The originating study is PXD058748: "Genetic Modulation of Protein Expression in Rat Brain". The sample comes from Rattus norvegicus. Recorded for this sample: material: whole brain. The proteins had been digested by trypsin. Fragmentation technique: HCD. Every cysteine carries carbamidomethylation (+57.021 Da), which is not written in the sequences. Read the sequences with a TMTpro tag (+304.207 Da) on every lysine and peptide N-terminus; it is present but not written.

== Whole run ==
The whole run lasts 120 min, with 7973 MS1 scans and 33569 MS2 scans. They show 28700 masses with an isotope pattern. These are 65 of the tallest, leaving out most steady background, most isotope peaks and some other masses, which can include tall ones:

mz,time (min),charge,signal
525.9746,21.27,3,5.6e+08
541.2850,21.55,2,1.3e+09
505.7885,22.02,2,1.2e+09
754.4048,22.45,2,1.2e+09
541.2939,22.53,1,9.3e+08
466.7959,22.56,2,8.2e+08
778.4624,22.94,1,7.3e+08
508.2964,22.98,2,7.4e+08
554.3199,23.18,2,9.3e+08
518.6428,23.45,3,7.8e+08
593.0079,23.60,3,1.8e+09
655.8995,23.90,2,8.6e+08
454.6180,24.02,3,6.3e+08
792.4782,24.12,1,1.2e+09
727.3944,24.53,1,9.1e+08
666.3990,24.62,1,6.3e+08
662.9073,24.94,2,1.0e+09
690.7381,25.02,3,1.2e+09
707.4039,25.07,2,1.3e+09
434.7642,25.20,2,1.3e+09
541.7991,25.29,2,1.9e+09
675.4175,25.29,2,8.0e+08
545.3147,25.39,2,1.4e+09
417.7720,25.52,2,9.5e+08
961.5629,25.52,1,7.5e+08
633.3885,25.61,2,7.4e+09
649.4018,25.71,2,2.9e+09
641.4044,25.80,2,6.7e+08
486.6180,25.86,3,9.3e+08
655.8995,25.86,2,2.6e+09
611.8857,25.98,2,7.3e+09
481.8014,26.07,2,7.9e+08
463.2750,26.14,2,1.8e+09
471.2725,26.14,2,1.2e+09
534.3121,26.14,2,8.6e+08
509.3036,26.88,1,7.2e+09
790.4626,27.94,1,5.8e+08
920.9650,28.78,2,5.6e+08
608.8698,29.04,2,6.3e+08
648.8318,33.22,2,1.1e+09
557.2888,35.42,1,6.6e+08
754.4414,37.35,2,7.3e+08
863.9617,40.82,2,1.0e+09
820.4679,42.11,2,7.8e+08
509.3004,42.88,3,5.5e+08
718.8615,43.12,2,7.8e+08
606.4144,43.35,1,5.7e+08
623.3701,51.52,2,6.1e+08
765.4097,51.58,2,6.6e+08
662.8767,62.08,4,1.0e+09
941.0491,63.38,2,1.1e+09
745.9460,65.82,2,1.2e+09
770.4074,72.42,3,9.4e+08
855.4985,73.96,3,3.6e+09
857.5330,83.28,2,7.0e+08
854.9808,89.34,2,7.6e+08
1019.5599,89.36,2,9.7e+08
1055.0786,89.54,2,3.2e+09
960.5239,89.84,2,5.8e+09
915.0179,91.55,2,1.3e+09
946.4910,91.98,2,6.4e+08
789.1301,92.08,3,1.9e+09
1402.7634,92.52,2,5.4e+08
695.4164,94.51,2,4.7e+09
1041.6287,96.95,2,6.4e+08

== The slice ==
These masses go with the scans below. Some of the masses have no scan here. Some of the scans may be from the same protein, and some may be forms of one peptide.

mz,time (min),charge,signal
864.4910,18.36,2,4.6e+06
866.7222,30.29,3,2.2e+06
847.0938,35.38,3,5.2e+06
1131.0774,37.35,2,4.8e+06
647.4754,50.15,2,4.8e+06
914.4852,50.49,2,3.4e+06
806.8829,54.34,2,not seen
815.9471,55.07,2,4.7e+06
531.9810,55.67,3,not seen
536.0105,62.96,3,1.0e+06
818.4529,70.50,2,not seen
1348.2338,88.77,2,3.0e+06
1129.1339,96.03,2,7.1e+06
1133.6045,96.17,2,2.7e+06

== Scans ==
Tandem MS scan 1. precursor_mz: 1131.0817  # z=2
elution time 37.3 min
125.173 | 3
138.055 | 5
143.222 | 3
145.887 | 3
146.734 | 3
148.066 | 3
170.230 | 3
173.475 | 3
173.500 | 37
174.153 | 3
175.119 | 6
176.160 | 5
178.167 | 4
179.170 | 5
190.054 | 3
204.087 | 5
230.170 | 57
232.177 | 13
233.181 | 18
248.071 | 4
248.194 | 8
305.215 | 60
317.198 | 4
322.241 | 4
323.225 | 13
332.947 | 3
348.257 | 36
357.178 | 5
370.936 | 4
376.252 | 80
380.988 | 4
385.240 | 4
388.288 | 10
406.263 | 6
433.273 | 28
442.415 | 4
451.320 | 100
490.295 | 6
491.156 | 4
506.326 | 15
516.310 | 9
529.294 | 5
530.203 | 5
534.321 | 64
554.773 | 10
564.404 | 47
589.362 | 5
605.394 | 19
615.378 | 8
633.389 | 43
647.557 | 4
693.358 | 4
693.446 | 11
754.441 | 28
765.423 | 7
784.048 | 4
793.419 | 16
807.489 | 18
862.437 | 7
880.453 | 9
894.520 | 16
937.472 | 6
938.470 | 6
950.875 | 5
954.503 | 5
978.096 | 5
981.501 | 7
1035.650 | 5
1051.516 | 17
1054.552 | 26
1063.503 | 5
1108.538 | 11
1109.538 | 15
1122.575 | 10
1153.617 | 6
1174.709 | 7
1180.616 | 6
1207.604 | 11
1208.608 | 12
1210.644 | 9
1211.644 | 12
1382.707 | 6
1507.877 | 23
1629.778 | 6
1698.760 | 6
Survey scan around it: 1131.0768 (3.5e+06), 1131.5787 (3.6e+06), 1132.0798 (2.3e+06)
Fragment ions:
int CS	248.071
whole tag	305.215
a1	348.257
int NEL	357.178
b1	376.252
b2	433.273
y1	451.320
int CSNE	491.156
a3	506.326
b3-H2O	516.310
b3	534.321
y2	564.404
a4	605.394
b4-H2O	615.378
b4	633.389
y3	693.446
a5	765.423
b5	793.419
y4	807.489
b6-H2O	862.437
b6	880.453
y5	894.520
b7	937.472
b7 13C	938.470
b8	1051.516
y6	1054.552
b9	1108.538
precursor-NH3(2+)	1122.575
y7	1153.617
b10	1207.604
b10 13C	1208.608
y8	1210.644
y8 13C	1211.644
Putative peptide: AGTVCSGNGVCSNELK - 0.99
From: ADAM metallopeptidase domain 22 (Adam22, A0A8I5Y6E8)

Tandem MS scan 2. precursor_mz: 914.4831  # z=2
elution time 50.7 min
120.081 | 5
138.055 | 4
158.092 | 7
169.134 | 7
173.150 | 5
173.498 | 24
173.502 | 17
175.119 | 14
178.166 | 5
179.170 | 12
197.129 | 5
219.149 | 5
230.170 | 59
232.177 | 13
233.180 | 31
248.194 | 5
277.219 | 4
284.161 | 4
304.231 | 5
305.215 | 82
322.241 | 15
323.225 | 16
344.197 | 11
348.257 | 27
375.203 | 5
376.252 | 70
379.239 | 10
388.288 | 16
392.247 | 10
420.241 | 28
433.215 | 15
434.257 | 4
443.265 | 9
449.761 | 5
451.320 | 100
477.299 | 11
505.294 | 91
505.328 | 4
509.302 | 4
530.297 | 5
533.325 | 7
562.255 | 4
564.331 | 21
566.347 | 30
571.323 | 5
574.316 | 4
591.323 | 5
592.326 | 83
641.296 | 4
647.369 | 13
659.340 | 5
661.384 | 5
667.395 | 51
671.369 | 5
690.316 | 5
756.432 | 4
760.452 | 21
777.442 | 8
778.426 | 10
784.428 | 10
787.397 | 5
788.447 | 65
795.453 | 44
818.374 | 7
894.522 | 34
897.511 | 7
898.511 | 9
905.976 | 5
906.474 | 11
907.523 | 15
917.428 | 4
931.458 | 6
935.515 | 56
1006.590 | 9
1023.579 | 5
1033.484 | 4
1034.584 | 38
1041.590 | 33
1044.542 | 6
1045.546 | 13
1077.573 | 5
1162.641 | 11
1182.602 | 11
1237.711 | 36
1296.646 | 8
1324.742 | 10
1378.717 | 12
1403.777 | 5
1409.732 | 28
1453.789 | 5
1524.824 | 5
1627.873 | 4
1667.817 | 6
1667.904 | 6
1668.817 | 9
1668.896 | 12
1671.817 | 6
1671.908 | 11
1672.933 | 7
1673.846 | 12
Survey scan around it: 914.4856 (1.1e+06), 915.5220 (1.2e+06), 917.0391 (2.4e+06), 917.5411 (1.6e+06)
Fragment ions:
y1-NH3	158.092
y1	175.119
whole tag	305.215
a1	392.247
b1	420.241
y4	433.215
a2	505.328
b2	533.325
y5	562.255
b3	647.369
y6	690.316
a4	756.432
b4	784.428
y7	818.374
b5	897.511
precursor-NH3(2+)	905.976
precursor-NH3(2+) 13C	906.474
y8	931.458
y9	1044.542
b9-NH3	1378.717
Putative peptide: DLNHLLQQESGNR - 0.90
From: ERC protein 2 (Erc2, Q8K3M6)

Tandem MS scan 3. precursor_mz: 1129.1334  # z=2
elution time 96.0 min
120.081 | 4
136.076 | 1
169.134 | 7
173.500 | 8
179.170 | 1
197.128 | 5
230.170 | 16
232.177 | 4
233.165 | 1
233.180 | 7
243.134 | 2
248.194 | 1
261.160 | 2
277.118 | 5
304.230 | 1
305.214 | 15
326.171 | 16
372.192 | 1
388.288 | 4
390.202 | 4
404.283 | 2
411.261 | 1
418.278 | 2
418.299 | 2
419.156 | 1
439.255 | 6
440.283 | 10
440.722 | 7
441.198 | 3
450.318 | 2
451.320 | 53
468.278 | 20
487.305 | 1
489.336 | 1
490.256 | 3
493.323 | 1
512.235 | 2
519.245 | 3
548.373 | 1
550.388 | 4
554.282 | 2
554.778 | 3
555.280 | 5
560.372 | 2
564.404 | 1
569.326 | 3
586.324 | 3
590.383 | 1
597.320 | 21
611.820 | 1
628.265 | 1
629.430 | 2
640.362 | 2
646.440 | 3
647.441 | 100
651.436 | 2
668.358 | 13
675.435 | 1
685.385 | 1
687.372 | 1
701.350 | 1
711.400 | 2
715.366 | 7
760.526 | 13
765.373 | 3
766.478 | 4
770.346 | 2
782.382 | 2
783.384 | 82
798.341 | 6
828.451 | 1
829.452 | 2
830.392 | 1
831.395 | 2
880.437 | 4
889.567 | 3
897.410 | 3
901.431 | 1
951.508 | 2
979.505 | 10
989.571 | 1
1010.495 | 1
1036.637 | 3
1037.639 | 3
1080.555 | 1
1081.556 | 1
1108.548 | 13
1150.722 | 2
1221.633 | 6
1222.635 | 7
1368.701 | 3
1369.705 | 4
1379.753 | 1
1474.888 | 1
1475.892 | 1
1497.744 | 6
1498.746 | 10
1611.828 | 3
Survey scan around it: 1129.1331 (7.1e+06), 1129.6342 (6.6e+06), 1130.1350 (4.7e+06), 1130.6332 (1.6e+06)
Fragment ions:
imm F	120.081
imm Y	136.076
int PV-CO	169.134
int PV	197.128
int LF-CO	233.165
int EL	243.134
int LF	261.160
int FE	277.118
whole tag	305.214
int PVE	326.171
int ELF-H2O	372.192
int ELF	390.202
int PVEL	439.255
a1	440.283
int DPVE	441.198
y1	451.320
b1	468.278
int ELFE	519.245
y2	550.388
a2	569.326
int PVELF	586.324
b2	597.320
y3-H2O	629.430
a3	640.362
y3	647.441
b3	668.358
int PVELFE	715.366
y4	760.526
b4-H2O	765.373
b4	783.384
b5	880.437
y5	889.567
a6	951.508
b6	979.505
y6	1036.637
a7	1080.555
a7 13C	1081.556
b7	1108.548
b8	1221.633
b8 13C	1222.635
b9	1368.701
b9 13C	1369.705
y10	1474.888
y10 13C	1475.892
b10	1497.744
b10 13C	1498.746
Putative peptide: YEADPVELFEIPVK - 0.99
From: Glycerophosphocholine phosphodiesterase GPCPD1 (Gpcpd1, Q80VJ4)

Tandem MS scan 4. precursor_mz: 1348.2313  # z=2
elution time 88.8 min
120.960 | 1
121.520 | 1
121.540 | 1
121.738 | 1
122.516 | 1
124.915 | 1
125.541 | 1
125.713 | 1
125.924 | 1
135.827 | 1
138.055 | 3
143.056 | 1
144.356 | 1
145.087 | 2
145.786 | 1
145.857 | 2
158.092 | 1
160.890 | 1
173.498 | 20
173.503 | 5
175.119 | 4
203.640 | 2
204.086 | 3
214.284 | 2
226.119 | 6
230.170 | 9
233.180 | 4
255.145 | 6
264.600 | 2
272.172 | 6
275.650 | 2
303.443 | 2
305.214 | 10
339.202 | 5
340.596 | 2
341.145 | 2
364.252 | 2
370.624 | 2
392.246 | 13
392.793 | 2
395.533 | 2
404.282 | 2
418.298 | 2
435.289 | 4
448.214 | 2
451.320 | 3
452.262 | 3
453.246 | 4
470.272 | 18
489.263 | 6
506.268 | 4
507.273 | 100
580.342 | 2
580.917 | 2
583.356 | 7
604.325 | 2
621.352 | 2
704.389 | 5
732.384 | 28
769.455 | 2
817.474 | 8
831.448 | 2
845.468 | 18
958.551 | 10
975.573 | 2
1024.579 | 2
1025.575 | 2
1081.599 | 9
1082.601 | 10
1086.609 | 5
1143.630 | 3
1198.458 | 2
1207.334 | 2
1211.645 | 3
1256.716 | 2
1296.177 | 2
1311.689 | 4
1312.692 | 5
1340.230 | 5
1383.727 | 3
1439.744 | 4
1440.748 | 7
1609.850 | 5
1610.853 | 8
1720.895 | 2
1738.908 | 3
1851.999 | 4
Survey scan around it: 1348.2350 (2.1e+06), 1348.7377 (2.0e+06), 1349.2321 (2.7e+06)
Fragment ions:
y1-NH3	158.092
y1	175.119
int PQ	226.119
y2-NH3	255.145
y2	272.172
whole tag	305.214
int PQI	339.202
int DPQ	341.145
a1	364.252
b1	392.246
y4-H2O	452.262
y4-NH3	453.246
y4	470.272
b2-H2O	489.263
b2	507.273
int PQILQ	580.342
y5	583.356
b3	604.325
a4	704.389
b4	732.384
y7	769.455
a5	817.474
b5	845.468
b6	958.551
y10	1024.579
y10 13C	1025.575
y11	1081.599
y11 13C	1082.601
b7	1086.609
b8	1143.630
b9	1256.716
y13	1311.689
y13 13C	1312.692
y15	1439.744
y17	1609.850
y17 13C	1610.853
y18-NH3	1720.895
Putative peptide: SDPQILQGLGATEGPGTSVLPTPR - 0.99
From: Melanoma-associated antigen E1 (Magee1, A1A5P9)

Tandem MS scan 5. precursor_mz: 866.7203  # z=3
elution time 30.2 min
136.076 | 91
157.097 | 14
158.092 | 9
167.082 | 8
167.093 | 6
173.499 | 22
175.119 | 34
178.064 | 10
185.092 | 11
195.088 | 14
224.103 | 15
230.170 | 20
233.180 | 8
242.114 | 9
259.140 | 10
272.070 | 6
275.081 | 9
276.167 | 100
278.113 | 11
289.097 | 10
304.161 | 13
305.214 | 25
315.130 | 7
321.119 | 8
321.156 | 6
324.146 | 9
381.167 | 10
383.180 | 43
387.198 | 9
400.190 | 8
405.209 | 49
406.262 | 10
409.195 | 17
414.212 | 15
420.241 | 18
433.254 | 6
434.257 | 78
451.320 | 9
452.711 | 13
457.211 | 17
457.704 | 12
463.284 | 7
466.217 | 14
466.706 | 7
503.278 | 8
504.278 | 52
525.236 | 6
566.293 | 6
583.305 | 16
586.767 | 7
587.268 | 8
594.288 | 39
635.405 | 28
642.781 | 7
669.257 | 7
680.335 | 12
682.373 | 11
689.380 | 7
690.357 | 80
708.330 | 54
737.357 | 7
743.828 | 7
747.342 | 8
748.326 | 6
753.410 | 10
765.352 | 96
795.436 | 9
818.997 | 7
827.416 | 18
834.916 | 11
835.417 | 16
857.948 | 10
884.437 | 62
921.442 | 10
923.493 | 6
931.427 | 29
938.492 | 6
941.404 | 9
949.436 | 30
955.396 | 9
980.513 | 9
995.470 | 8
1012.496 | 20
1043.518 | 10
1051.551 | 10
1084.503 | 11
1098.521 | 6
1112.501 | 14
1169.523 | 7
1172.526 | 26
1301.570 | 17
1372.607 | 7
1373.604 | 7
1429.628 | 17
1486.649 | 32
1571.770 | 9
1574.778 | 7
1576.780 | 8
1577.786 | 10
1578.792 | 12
Fragment ions:
imm Y	136.076
int PS-CO	157.097
y1-NH3	158.092
int PS-H2O	167.082
int GH-CO	167.093
y1	175.119
int PS	185.092
int GH	195.088
int GPS-H2O	224.103
int GPS	242.114
y2-NH3	259.140
int CN	275.081
y2	276.167
int YGG	278.113
int CQ	289.097
whole tag	305.214
int GGAE	315.130
int HW	324.146
int GHW	381.167
y3-H2O	387.198
y3	405.209
a1	406.262
y6(2+)	414.212
b1	434.257
y4	504.278
a2	566.293
y9(2+)	586.767
y9(2+) 13C	587.268
b2	594.288
y10-NH3(2+)	642.781
a3	680.335
y5	690.357
b3	708.330
a4	737.357
y13(2+)	743.828
b4-H2O	747.342
b4-NH3	748.326
b4	765.352
y6	827.416
y7	884.437
a6	921.442
b6-H2O	931.427
b6	949.436
y8-NH3	995.470
y8	1012.496
a7	1084.503
b7	1112.501
b8	1169.523
y9	1172.526
y10	1301.570
y11	1372.607
y11 13C	1373.604
y12	1429.628
y13	1486.649
Putative peptide: ECNGPSYGGAECQGHWVETR - 0.99
From: Adhesion G protein-coupled receptor B1 (Adgrb1, C0HL12)
Likely also present: DYVAGGACPSK, charge 2, m/z 866.96; its peaks: y1 451.320, b2 583.305, y3 635.405, b3 682.373, b4 753.410, y4 795.436, y6 923.493, b7 938.492, y7 980.513, y8 1051.551, b8 1098.521

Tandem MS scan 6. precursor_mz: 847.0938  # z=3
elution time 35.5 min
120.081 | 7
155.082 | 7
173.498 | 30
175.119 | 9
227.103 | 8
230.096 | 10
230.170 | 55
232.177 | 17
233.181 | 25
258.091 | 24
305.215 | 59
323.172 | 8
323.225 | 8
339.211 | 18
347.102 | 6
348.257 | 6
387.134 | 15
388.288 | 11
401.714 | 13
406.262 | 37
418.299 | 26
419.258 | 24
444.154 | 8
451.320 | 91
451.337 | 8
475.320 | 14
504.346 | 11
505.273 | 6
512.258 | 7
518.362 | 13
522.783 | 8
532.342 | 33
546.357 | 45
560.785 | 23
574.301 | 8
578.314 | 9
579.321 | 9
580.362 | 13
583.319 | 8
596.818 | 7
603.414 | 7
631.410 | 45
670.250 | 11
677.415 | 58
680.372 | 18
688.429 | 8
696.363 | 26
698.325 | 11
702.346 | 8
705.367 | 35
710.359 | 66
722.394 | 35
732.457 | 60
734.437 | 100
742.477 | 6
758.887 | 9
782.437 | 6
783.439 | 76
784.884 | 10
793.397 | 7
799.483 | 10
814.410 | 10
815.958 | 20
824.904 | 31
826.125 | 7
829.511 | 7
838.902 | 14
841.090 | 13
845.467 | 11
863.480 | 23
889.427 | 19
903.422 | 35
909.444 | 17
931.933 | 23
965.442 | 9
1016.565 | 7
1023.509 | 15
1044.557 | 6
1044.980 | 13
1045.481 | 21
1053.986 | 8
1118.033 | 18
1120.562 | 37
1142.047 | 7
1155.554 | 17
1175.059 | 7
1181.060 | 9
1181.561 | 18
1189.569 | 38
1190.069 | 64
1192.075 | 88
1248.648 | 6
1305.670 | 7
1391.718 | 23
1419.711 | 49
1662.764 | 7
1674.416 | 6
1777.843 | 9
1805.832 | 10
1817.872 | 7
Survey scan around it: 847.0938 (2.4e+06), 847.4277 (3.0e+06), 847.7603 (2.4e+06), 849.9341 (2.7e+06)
Fragment ions:
imm F	120.081
whole tag	305.215
int PPQ	323.172
y3(2+)	339.211
int CEG	347.102
int PCE	387.134
b4-NH3(2+)	401.714
b1	406.262
int PCEG	444.154
y1	451.320
y6(2+)	512.258
b6(2+)	522.783
y7(2+)	560.785
y2	580.362
int PCEGPE	670.250
y3	677.415
b3-NH3	705.367
b10(2+)	710.359
b3	722.394
y4	734.437
b11(2+)	758.887
b12(2+)	838.902
precursor-H2O(3+)	841.090
y5-H2O	845.467
y5	863.480
b13(2+)	903.422
y14(2+)	909.444
b14(2+)	931.933
a6	1016.565
y6	1023.509
b6	1044.557
b16(2+)	1044.980
b16(2+) 13C	1045.481
y7	1120.562
b8	1248.648
b9	1305.670
a10	1391.718
b10	1419.711
a13	1777.843
b13	1805.832
y14	1817.872
Putative peptide: TCRPPQFGGNPCEGPEK - 0.99
From: Adhesion G protein-coupled receptor B1 (Adgrb1, C0HL12)

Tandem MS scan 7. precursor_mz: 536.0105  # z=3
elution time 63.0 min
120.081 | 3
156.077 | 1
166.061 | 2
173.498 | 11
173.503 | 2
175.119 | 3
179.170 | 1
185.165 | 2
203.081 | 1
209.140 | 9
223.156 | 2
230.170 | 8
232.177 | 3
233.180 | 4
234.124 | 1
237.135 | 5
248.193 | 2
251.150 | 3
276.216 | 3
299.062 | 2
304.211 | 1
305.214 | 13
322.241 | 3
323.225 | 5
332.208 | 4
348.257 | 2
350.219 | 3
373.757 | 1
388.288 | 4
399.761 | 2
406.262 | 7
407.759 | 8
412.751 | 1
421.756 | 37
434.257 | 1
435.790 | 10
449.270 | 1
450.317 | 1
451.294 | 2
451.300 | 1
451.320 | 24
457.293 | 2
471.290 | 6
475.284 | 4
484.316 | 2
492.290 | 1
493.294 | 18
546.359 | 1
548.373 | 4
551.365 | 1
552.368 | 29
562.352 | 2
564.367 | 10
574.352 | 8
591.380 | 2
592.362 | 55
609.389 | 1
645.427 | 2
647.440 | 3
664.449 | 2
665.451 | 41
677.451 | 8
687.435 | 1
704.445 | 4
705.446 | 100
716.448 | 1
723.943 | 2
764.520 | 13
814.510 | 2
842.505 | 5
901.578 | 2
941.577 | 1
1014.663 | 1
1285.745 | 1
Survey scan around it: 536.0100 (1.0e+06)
Fragment ions:
int HV-CO	209.140
int LH-CO	223.156
int HV	237.135
int LH	251.150
whole tag	305.214
int VLH	350.219
y4-H2O(2+)	373.757
b1	406.262
b5-H2O(2+)	412.751
b5(2+)	421.756
y5(2+)	451.294
y1	451.320
b6(2+)	471.290
b2-H2O	475.284
b2	493.294
y2	552.368
a3	564.367
b3-H2O	574.352
b3	592.362
y3-H2O	647.440
y3	665.451
a4	677.451
b4-H2O	687.435
b4	705.446
y4	764.520
a5	814.510
b5	842.505
y5	901.578
b6	941.577
y6	1014.663
Putative peptide: TSVLHVLTK - 0.99
From: Pyruvate dehydrogenase phosphatase regulatory subunit, mitochondrial (Pdpr, A0A8I5ZQQ3)

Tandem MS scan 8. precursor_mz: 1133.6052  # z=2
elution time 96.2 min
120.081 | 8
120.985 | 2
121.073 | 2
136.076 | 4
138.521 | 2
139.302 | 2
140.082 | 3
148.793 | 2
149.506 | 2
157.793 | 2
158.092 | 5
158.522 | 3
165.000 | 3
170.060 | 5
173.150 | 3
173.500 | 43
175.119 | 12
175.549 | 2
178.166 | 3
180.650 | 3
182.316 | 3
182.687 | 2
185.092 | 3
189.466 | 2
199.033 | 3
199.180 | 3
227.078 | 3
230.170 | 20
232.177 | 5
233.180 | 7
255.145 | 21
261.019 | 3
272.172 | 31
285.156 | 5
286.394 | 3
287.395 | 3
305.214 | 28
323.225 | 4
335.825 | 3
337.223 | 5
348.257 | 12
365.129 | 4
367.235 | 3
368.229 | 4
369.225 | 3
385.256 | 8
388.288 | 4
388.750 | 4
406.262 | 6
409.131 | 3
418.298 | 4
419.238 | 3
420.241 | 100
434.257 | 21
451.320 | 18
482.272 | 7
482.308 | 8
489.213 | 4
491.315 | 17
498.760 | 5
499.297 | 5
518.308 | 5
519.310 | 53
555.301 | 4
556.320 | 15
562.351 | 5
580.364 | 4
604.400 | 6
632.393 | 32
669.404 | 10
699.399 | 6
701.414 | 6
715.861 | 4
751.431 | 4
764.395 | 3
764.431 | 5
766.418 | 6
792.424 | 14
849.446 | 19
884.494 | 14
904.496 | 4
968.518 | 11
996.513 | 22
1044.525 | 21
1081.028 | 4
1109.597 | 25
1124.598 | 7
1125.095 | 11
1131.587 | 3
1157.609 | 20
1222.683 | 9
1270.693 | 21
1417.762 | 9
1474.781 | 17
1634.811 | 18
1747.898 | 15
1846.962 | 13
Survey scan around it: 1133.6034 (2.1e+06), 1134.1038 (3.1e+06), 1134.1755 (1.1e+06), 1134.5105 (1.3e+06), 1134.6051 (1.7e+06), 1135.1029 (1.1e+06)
Fragment ions:
imm F	120.081
y1-NH3	158.092
y1	175.119
y2-NH3	255.145
y2	272.172
int NIG	285.156
whole tag	305.214
int CGF	365.129
y3-NH3	368.229
y3	385.256
b1	420.241
y4-NH3	482.272
int LCTN	489.213
a2	491.315
y4	499.297
b2	519.310
y5	556.320
a3	604.400
b3	632.393
y6	669.404
a4	764.431
y7-NH3	766.418
b4	792.424
b5	849.446
y8	884.494
a6	968.518
b6	996.513
y9	1044.525
b7	1109.597
precursor-H2O(2+)	1124.598
precursor-NH3(2+)	1125.095
y10	1157.609
b8	1222.683
y11	1270.693
y12	1417.762
y13	1474.781
y14	1634.811
y15	1747.898
y16	1846.962
Putative peptide: DVLCGFLLCTNIGNIPR - 0.99
From: ADAM metallopeptidase domain 22 (Adam22, A0A8I5Y6E8)

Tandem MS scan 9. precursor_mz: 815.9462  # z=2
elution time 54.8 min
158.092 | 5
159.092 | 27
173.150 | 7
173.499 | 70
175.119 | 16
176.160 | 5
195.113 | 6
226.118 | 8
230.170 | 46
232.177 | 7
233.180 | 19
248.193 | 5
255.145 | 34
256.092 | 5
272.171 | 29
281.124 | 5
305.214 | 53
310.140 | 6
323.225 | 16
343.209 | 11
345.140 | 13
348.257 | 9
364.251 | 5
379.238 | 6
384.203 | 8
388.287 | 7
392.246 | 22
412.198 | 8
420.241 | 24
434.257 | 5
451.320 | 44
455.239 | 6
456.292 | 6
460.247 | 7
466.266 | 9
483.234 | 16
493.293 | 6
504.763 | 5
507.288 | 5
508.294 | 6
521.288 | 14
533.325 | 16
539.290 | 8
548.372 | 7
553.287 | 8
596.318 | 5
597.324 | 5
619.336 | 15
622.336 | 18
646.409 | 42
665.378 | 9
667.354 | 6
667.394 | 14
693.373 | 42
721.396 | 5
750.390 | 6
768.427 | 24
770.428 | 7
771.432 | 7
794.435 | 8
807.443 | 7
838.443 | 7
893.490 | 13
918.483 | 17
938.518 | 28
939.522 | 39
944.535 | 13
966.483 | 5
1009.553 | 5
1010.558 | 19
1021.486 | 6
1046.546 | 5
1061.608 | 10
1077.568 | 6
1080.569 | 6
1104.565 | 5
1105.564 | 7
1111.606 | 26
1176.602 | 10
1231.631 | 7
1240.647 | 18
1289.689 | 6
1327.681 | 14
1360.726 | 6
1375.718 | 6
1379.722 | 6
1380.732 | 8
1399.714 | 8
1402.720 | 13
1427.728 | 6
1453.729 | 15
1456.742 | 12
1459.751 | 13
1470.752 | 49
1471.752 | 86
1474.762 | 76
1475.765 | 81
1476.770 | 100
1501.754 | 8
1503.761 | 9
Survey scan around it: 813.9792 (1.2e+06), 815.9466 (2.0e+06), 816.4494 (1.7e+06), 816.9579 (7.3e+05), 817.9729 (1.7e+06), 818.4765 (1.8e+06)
Fragment ions:
y1-NH3	158.092
imm W	159.092
y1	175.119
y2-NH3	255.145
y2	272.171
whole tag	305.214
y3	343.209
a1	364.251
b1	392.246
y4	456.292
a2	493.293
b2	521.288
b3	622.336
a4	665.378
b4	693.373
y7	770.428
b7	918.483
y9	938.518
y10	1009.553
b8	1104.565
b8 13C	1105.564
Putative peptide: SETAPAGWALAPR - 0.99
From: non-specific serine/threonine protein kinase (Wnk2, A0A0G2KAS8)

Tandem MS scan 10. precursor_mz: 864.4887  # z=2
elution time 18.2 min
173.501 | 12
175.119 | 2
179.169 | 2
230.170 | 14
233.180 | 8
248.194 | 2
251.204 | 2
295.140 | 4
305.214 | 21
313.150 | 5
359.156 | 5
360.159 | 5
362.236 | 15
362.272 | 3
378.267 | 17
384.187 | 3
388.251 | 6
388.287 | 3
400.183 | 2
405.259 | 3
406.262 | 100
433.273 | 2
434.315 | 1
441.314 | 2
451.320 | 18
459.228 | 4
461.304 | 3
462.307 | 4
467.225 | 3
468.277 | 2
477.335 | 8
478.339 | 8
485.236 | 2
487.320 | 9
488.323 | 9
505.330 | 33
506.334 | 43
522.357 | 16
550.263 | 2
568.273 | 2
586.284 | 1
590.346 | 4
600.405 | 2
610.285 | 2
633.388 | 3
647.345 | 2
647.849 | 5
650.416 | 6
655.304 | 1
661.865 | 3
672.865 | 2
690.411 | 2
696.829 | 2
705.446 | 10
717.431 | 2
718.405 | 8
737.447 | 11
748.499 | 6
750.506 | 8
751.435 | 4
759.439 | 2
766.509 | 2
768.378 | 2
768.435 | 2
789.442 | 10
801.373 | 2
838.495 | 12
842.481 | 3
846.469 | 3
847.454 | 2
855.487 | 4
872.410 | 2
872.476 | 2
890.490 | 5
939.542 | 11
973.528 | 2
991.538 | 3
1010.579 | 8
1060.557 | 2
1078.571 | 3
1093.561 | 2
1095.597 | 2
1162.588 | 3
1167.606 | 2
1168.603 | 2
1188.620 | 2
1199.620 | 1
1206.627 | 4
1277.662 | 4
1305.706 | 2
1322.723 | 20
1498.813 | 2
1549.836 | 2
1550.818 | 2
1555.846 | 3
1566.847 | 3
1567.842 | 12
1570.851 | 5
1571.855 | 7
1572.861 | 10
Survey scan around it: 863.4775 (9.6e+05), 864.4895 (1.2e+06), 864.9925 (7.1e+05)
Fragment ions:
int PSQ-H2O	295.140
whole tag	305.214
int PSQ	313.150
a1	378.267
int PSQA	384.187
b1	406.262
y1	451.320
int PSQAT	485.236
y2-NH3	505.330
y2	522.357
int PSQATT	586.284
b3	590.346
y3-NH3	633.388
y3	650.416
y10(2+)	661.865
a4	690.411
b4	718.405
y4	737.447
b5	789.442
y5	838.495
precursor-H2O(2+)	855.487
b6-H2O	872.476
b6	890.490
y6	939.542
b7-H2O	973.528
b7	991.538
y7	1010.579
b8-H2O	1060.557
b8	1078.571
b9-H2O	1188.620
b9	1206.627
b10	1277.662
y10-NH3	1305.706
y10	1322.723
Putative peptide: TPSQATTSQAK - 0.99
From: Leukocyte receptor cluster member 4 (Mboat7, B5DFK0)

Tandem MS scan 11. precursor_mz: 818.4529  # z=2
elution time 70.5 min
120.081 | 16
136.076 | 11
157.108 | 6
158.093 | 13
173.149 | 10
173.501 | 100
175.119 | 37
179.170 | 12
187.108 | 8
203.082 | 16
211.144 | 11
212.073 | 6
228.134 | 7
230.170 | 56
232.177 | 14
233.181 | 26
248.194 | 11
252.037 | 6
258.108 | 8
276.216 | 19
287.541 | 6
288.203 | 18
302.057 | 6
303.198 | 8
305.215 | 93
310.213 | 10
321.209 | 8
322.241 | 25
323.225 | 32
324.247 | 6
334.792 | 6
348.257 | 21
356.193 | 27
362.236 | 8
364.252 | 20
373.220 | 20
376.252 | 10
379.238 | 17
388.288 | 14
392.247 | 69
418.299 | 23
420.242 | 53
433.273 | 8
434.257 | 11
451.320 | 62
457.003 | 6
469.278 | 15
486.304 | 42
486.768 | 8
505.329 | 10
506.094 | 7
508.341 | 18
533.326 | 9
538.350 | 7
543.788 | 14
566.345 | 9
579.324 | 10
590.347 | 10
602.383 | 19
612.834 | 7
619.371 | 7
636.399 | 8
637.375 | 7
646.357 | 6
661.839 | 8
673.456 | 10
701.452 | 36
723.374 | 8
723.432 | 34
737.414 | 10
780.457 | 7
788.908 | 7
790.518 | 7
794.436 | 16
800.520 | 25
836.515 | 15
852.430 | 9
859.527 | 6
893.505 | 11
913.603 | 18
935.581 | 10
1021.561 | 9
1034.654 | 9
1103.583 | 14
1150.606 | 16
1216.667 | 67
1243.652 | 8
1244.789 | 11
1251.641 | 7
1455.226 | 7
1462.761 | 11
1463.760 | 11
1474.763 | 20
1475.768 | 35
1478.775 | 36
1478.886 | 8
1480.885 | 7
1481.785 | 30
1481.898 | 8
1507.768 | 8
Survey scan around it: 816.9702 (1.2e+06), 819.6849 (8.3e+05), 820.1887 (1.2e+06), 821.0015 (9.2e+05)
Fragment ions:
imm F	120.081
y1-H2O	157.108
y1-NH3	158.093
y1	175.119
whole tag	305.215
y3-NH3	356.193
y3	373.220
a1	392.247
b1	420.242
y4-NH3	469.278
y4	486.304
a2	505.329
b2	533.326
y10-NH3(2+)	543.788
b3	590.347
b4	737.414
b5	794.436
b6	893.505
b7	1021.561
y10	1103.583
b8	1150.606
y11	1216.667
Putative peptide: DLGFGVQELPTR - 0.99
From: Protocadherin gamma subfamily B, 7 (Pcdhgc5, A0A8I6G1R8)

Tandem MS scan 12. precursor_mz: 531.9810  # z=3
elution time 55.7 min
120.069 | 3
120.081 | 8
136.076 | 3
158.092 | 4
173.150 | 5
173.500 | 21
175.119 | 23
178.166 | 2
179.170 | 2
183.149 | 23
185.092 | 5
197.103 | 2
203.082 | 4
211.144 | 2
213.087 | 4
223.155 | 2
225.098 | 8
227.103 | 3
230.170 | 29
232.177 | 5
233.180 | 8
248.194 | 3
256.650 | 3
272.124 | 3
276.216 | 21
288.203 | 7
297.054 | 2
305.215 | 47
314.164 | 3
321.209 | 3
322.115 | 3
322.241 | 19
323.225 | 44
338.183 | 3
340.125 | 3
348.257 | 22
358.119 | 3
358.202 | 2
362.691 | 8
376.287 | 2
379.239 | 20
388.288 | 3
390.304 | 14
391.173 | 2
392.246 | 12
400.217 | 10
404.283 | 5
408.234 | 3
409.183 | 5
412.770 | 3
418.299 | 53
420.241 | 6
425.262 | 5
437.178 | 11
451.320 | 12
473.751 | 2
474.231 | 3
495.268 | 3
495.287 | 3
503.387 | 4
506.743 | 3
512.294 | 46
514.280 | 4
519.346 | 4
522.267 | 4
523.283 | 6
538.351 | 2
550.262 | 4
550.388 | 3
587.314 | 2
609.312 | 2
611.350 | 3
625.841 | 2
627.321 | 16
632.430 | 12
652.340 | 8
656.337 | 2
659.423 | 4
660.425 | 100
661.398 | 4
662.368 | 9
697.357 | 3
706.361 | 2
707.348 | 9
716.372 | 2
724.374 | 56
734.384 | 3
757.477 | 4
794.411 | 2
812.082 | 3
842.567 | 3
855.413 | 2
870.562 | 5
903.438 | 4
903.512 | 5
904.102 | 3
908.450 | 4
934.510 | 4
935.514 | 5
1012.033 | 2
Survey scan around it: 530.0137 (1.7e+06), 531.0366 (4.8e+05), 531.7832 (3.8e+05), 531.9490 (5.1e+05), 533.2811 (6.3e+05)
Fragment ions:
y1-NH3	158.092
y1	175.119
int PI-CO	183.149
int PD-CO	185.092
int SH-CO	197.103
int PI	211.144
int PD	213.087
int SH	225.098
int EP	227.103
y4(2+)	256.650
y2	288.203
whole tag	305.215
y5(2+)	314.164
int DSH-H2O	322.115
int SHI	338.183
int DSH	340.125
y6(2+)	362.691
a1	390.304
y3-NH3	408.234
b1	418.299
y3	425.262
int PDSH	437.178
y4-NH3	495.268
a2	503.387
y4	512.294
int PDSHI	550.262
y5-H2O	609.312
y5	627.321
a3	632.430
b3	660.425
y6-H2O	706.361
y6-NH3	707.348
y6	724.374
b4	757.477
a5	842.567
b5	870.562
y8	934.510
Putative peptide: LIEPIPDSHIR - 0.99
From: E3 ubiquitin-protein ligase Midline-1 (Mid1, P82458)

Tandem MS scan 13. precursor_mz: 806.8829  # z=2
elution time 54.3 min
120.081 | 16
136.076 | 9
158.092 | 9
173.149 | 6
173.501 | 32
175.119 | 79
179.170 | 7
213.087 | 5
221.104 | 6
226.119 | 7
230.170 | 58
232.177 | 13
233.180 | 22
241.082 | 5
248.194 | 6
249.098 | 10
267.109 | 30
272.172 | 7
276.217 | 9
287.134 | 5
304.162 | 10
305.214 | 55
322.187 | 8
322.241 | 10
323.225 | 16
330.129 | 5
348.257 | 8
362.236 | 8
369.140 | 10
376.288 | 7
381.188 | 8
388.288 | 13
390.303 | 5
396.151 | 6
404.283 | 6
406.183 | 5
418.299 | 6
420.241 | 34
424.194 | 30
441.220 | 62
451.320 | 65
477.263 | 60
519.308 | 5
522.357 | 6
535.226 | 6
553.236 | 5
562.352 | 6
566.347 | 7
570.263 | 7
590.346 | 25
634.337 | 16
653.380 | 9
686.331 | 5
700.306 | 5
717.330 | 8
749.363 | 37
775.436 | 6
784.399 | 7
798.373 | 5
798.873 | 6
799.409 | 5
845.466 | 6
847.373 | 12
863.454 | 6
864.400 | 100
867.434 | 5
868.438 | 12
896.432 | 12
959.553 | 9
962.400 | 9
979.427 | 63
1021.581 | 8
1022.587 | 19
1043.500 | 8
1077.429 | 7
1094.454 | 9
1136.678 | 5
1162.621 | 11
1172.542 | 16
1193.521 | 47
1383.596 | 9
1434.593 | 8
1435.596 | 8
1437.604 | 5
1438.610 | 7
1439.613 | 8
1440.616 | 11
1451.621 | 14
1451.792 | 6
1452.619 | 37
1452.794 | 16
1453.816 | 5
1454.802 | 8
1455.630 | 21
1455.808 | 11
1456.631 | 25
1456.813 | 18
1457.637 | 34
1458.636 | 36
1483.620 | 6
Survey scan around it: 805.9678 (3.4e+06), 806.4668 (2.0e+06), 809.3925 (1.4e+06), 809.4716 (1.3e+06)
Fragment ions:
imm F	120.081
y1-NH3	158.092
y1	175.119
y2-NH3	287.134
y2	304.162
whole tag	305.214
int VDD	330.129
int EHE	396.151
b1	420.241
y3-NH3	424.194
y3	441.220
b2	519.308
y4-NH3	553.236
y4	570.263
b3	634.337
y5-NH3	700.306
y5	717.330
b4	749.363
precursor-NH3(2+)	798.373
precursor-NH3(2+) 13C	798.873
y6-NH3	847.373
y6	864.400
a5	868.438
b5	896.432
y7-NH3	962.400
y7	979.427
b6	1043.500
y8-NH3	1077.429
y8	1094.454
b7	1172.542
y9	1193.521
Putative peptide: DVDDFFEHER - 0.99
From: Sorting nexin (Snx6, F7FPM8)
Likely also present: GDLPSALSDK, charge 2, m/z 805.97; its peaks: y1 451.320, b2 477.263, y2 566.347, b3 590.346, y3 653.380, b6 845.466, y7 1021.581

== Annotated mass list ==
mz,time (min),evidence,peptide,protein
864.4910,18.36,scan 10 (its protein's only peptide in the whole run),TPSQATTSQAK,Mboat7 (rests on one peptide)
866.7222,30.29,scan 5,ECNGPSYGGAECQGHWVETR,Adgrb1
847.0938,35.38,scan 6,TCRPPQFGGNPCEGPEK,Adgrb1
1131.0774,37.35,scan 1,AGTVCSGNGVCSNELK,Adam22
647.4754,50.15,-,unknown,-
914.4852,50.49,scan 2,DLNHLLQQESGNR,Erc2
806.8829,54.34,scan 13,DVDDFFEHER,Snx6
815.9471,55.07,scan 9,SETAPAGWALAPR,Wnk2
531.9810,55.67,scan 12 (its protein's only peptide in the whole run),LIEPIPDSHIR,Mid1 (rests on one peptide)
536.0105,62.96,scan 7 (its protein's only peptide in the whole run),TSVLHVLTK,Pdpr (rests on one peptide)
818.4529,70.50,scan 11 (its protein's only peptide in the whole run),DLGFGVQELPTR,Pcdhgc5 (rests on one peptide)
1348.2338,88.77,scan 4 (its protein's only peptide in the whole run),SDPQILQGLGATEGPGTSVLPTPR,Magee1 (rests on one peptide)
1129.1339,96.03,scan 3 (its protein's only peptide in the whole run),YEADPVELFEIPVK,Gpcpd1 (rests on one peptide)
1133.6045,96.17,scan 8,DVLCGFLLCTNIGNIPR,Adam22

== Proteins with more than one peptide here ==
- Scans 1 and 8: 2 peptides of ADAM metallopeptidase domain 22 (Adam22, A0A8I5Y6E8). These scans cover residues 594-610 and 681-696 of its 967 residues.
- Scans 5 and 6: 2 peptides of Adhesion G protein-coupled receptor B1 (Adgrb1, C0HL12). These scans cover residues 431-447 and 489-508 of its 1577 residues.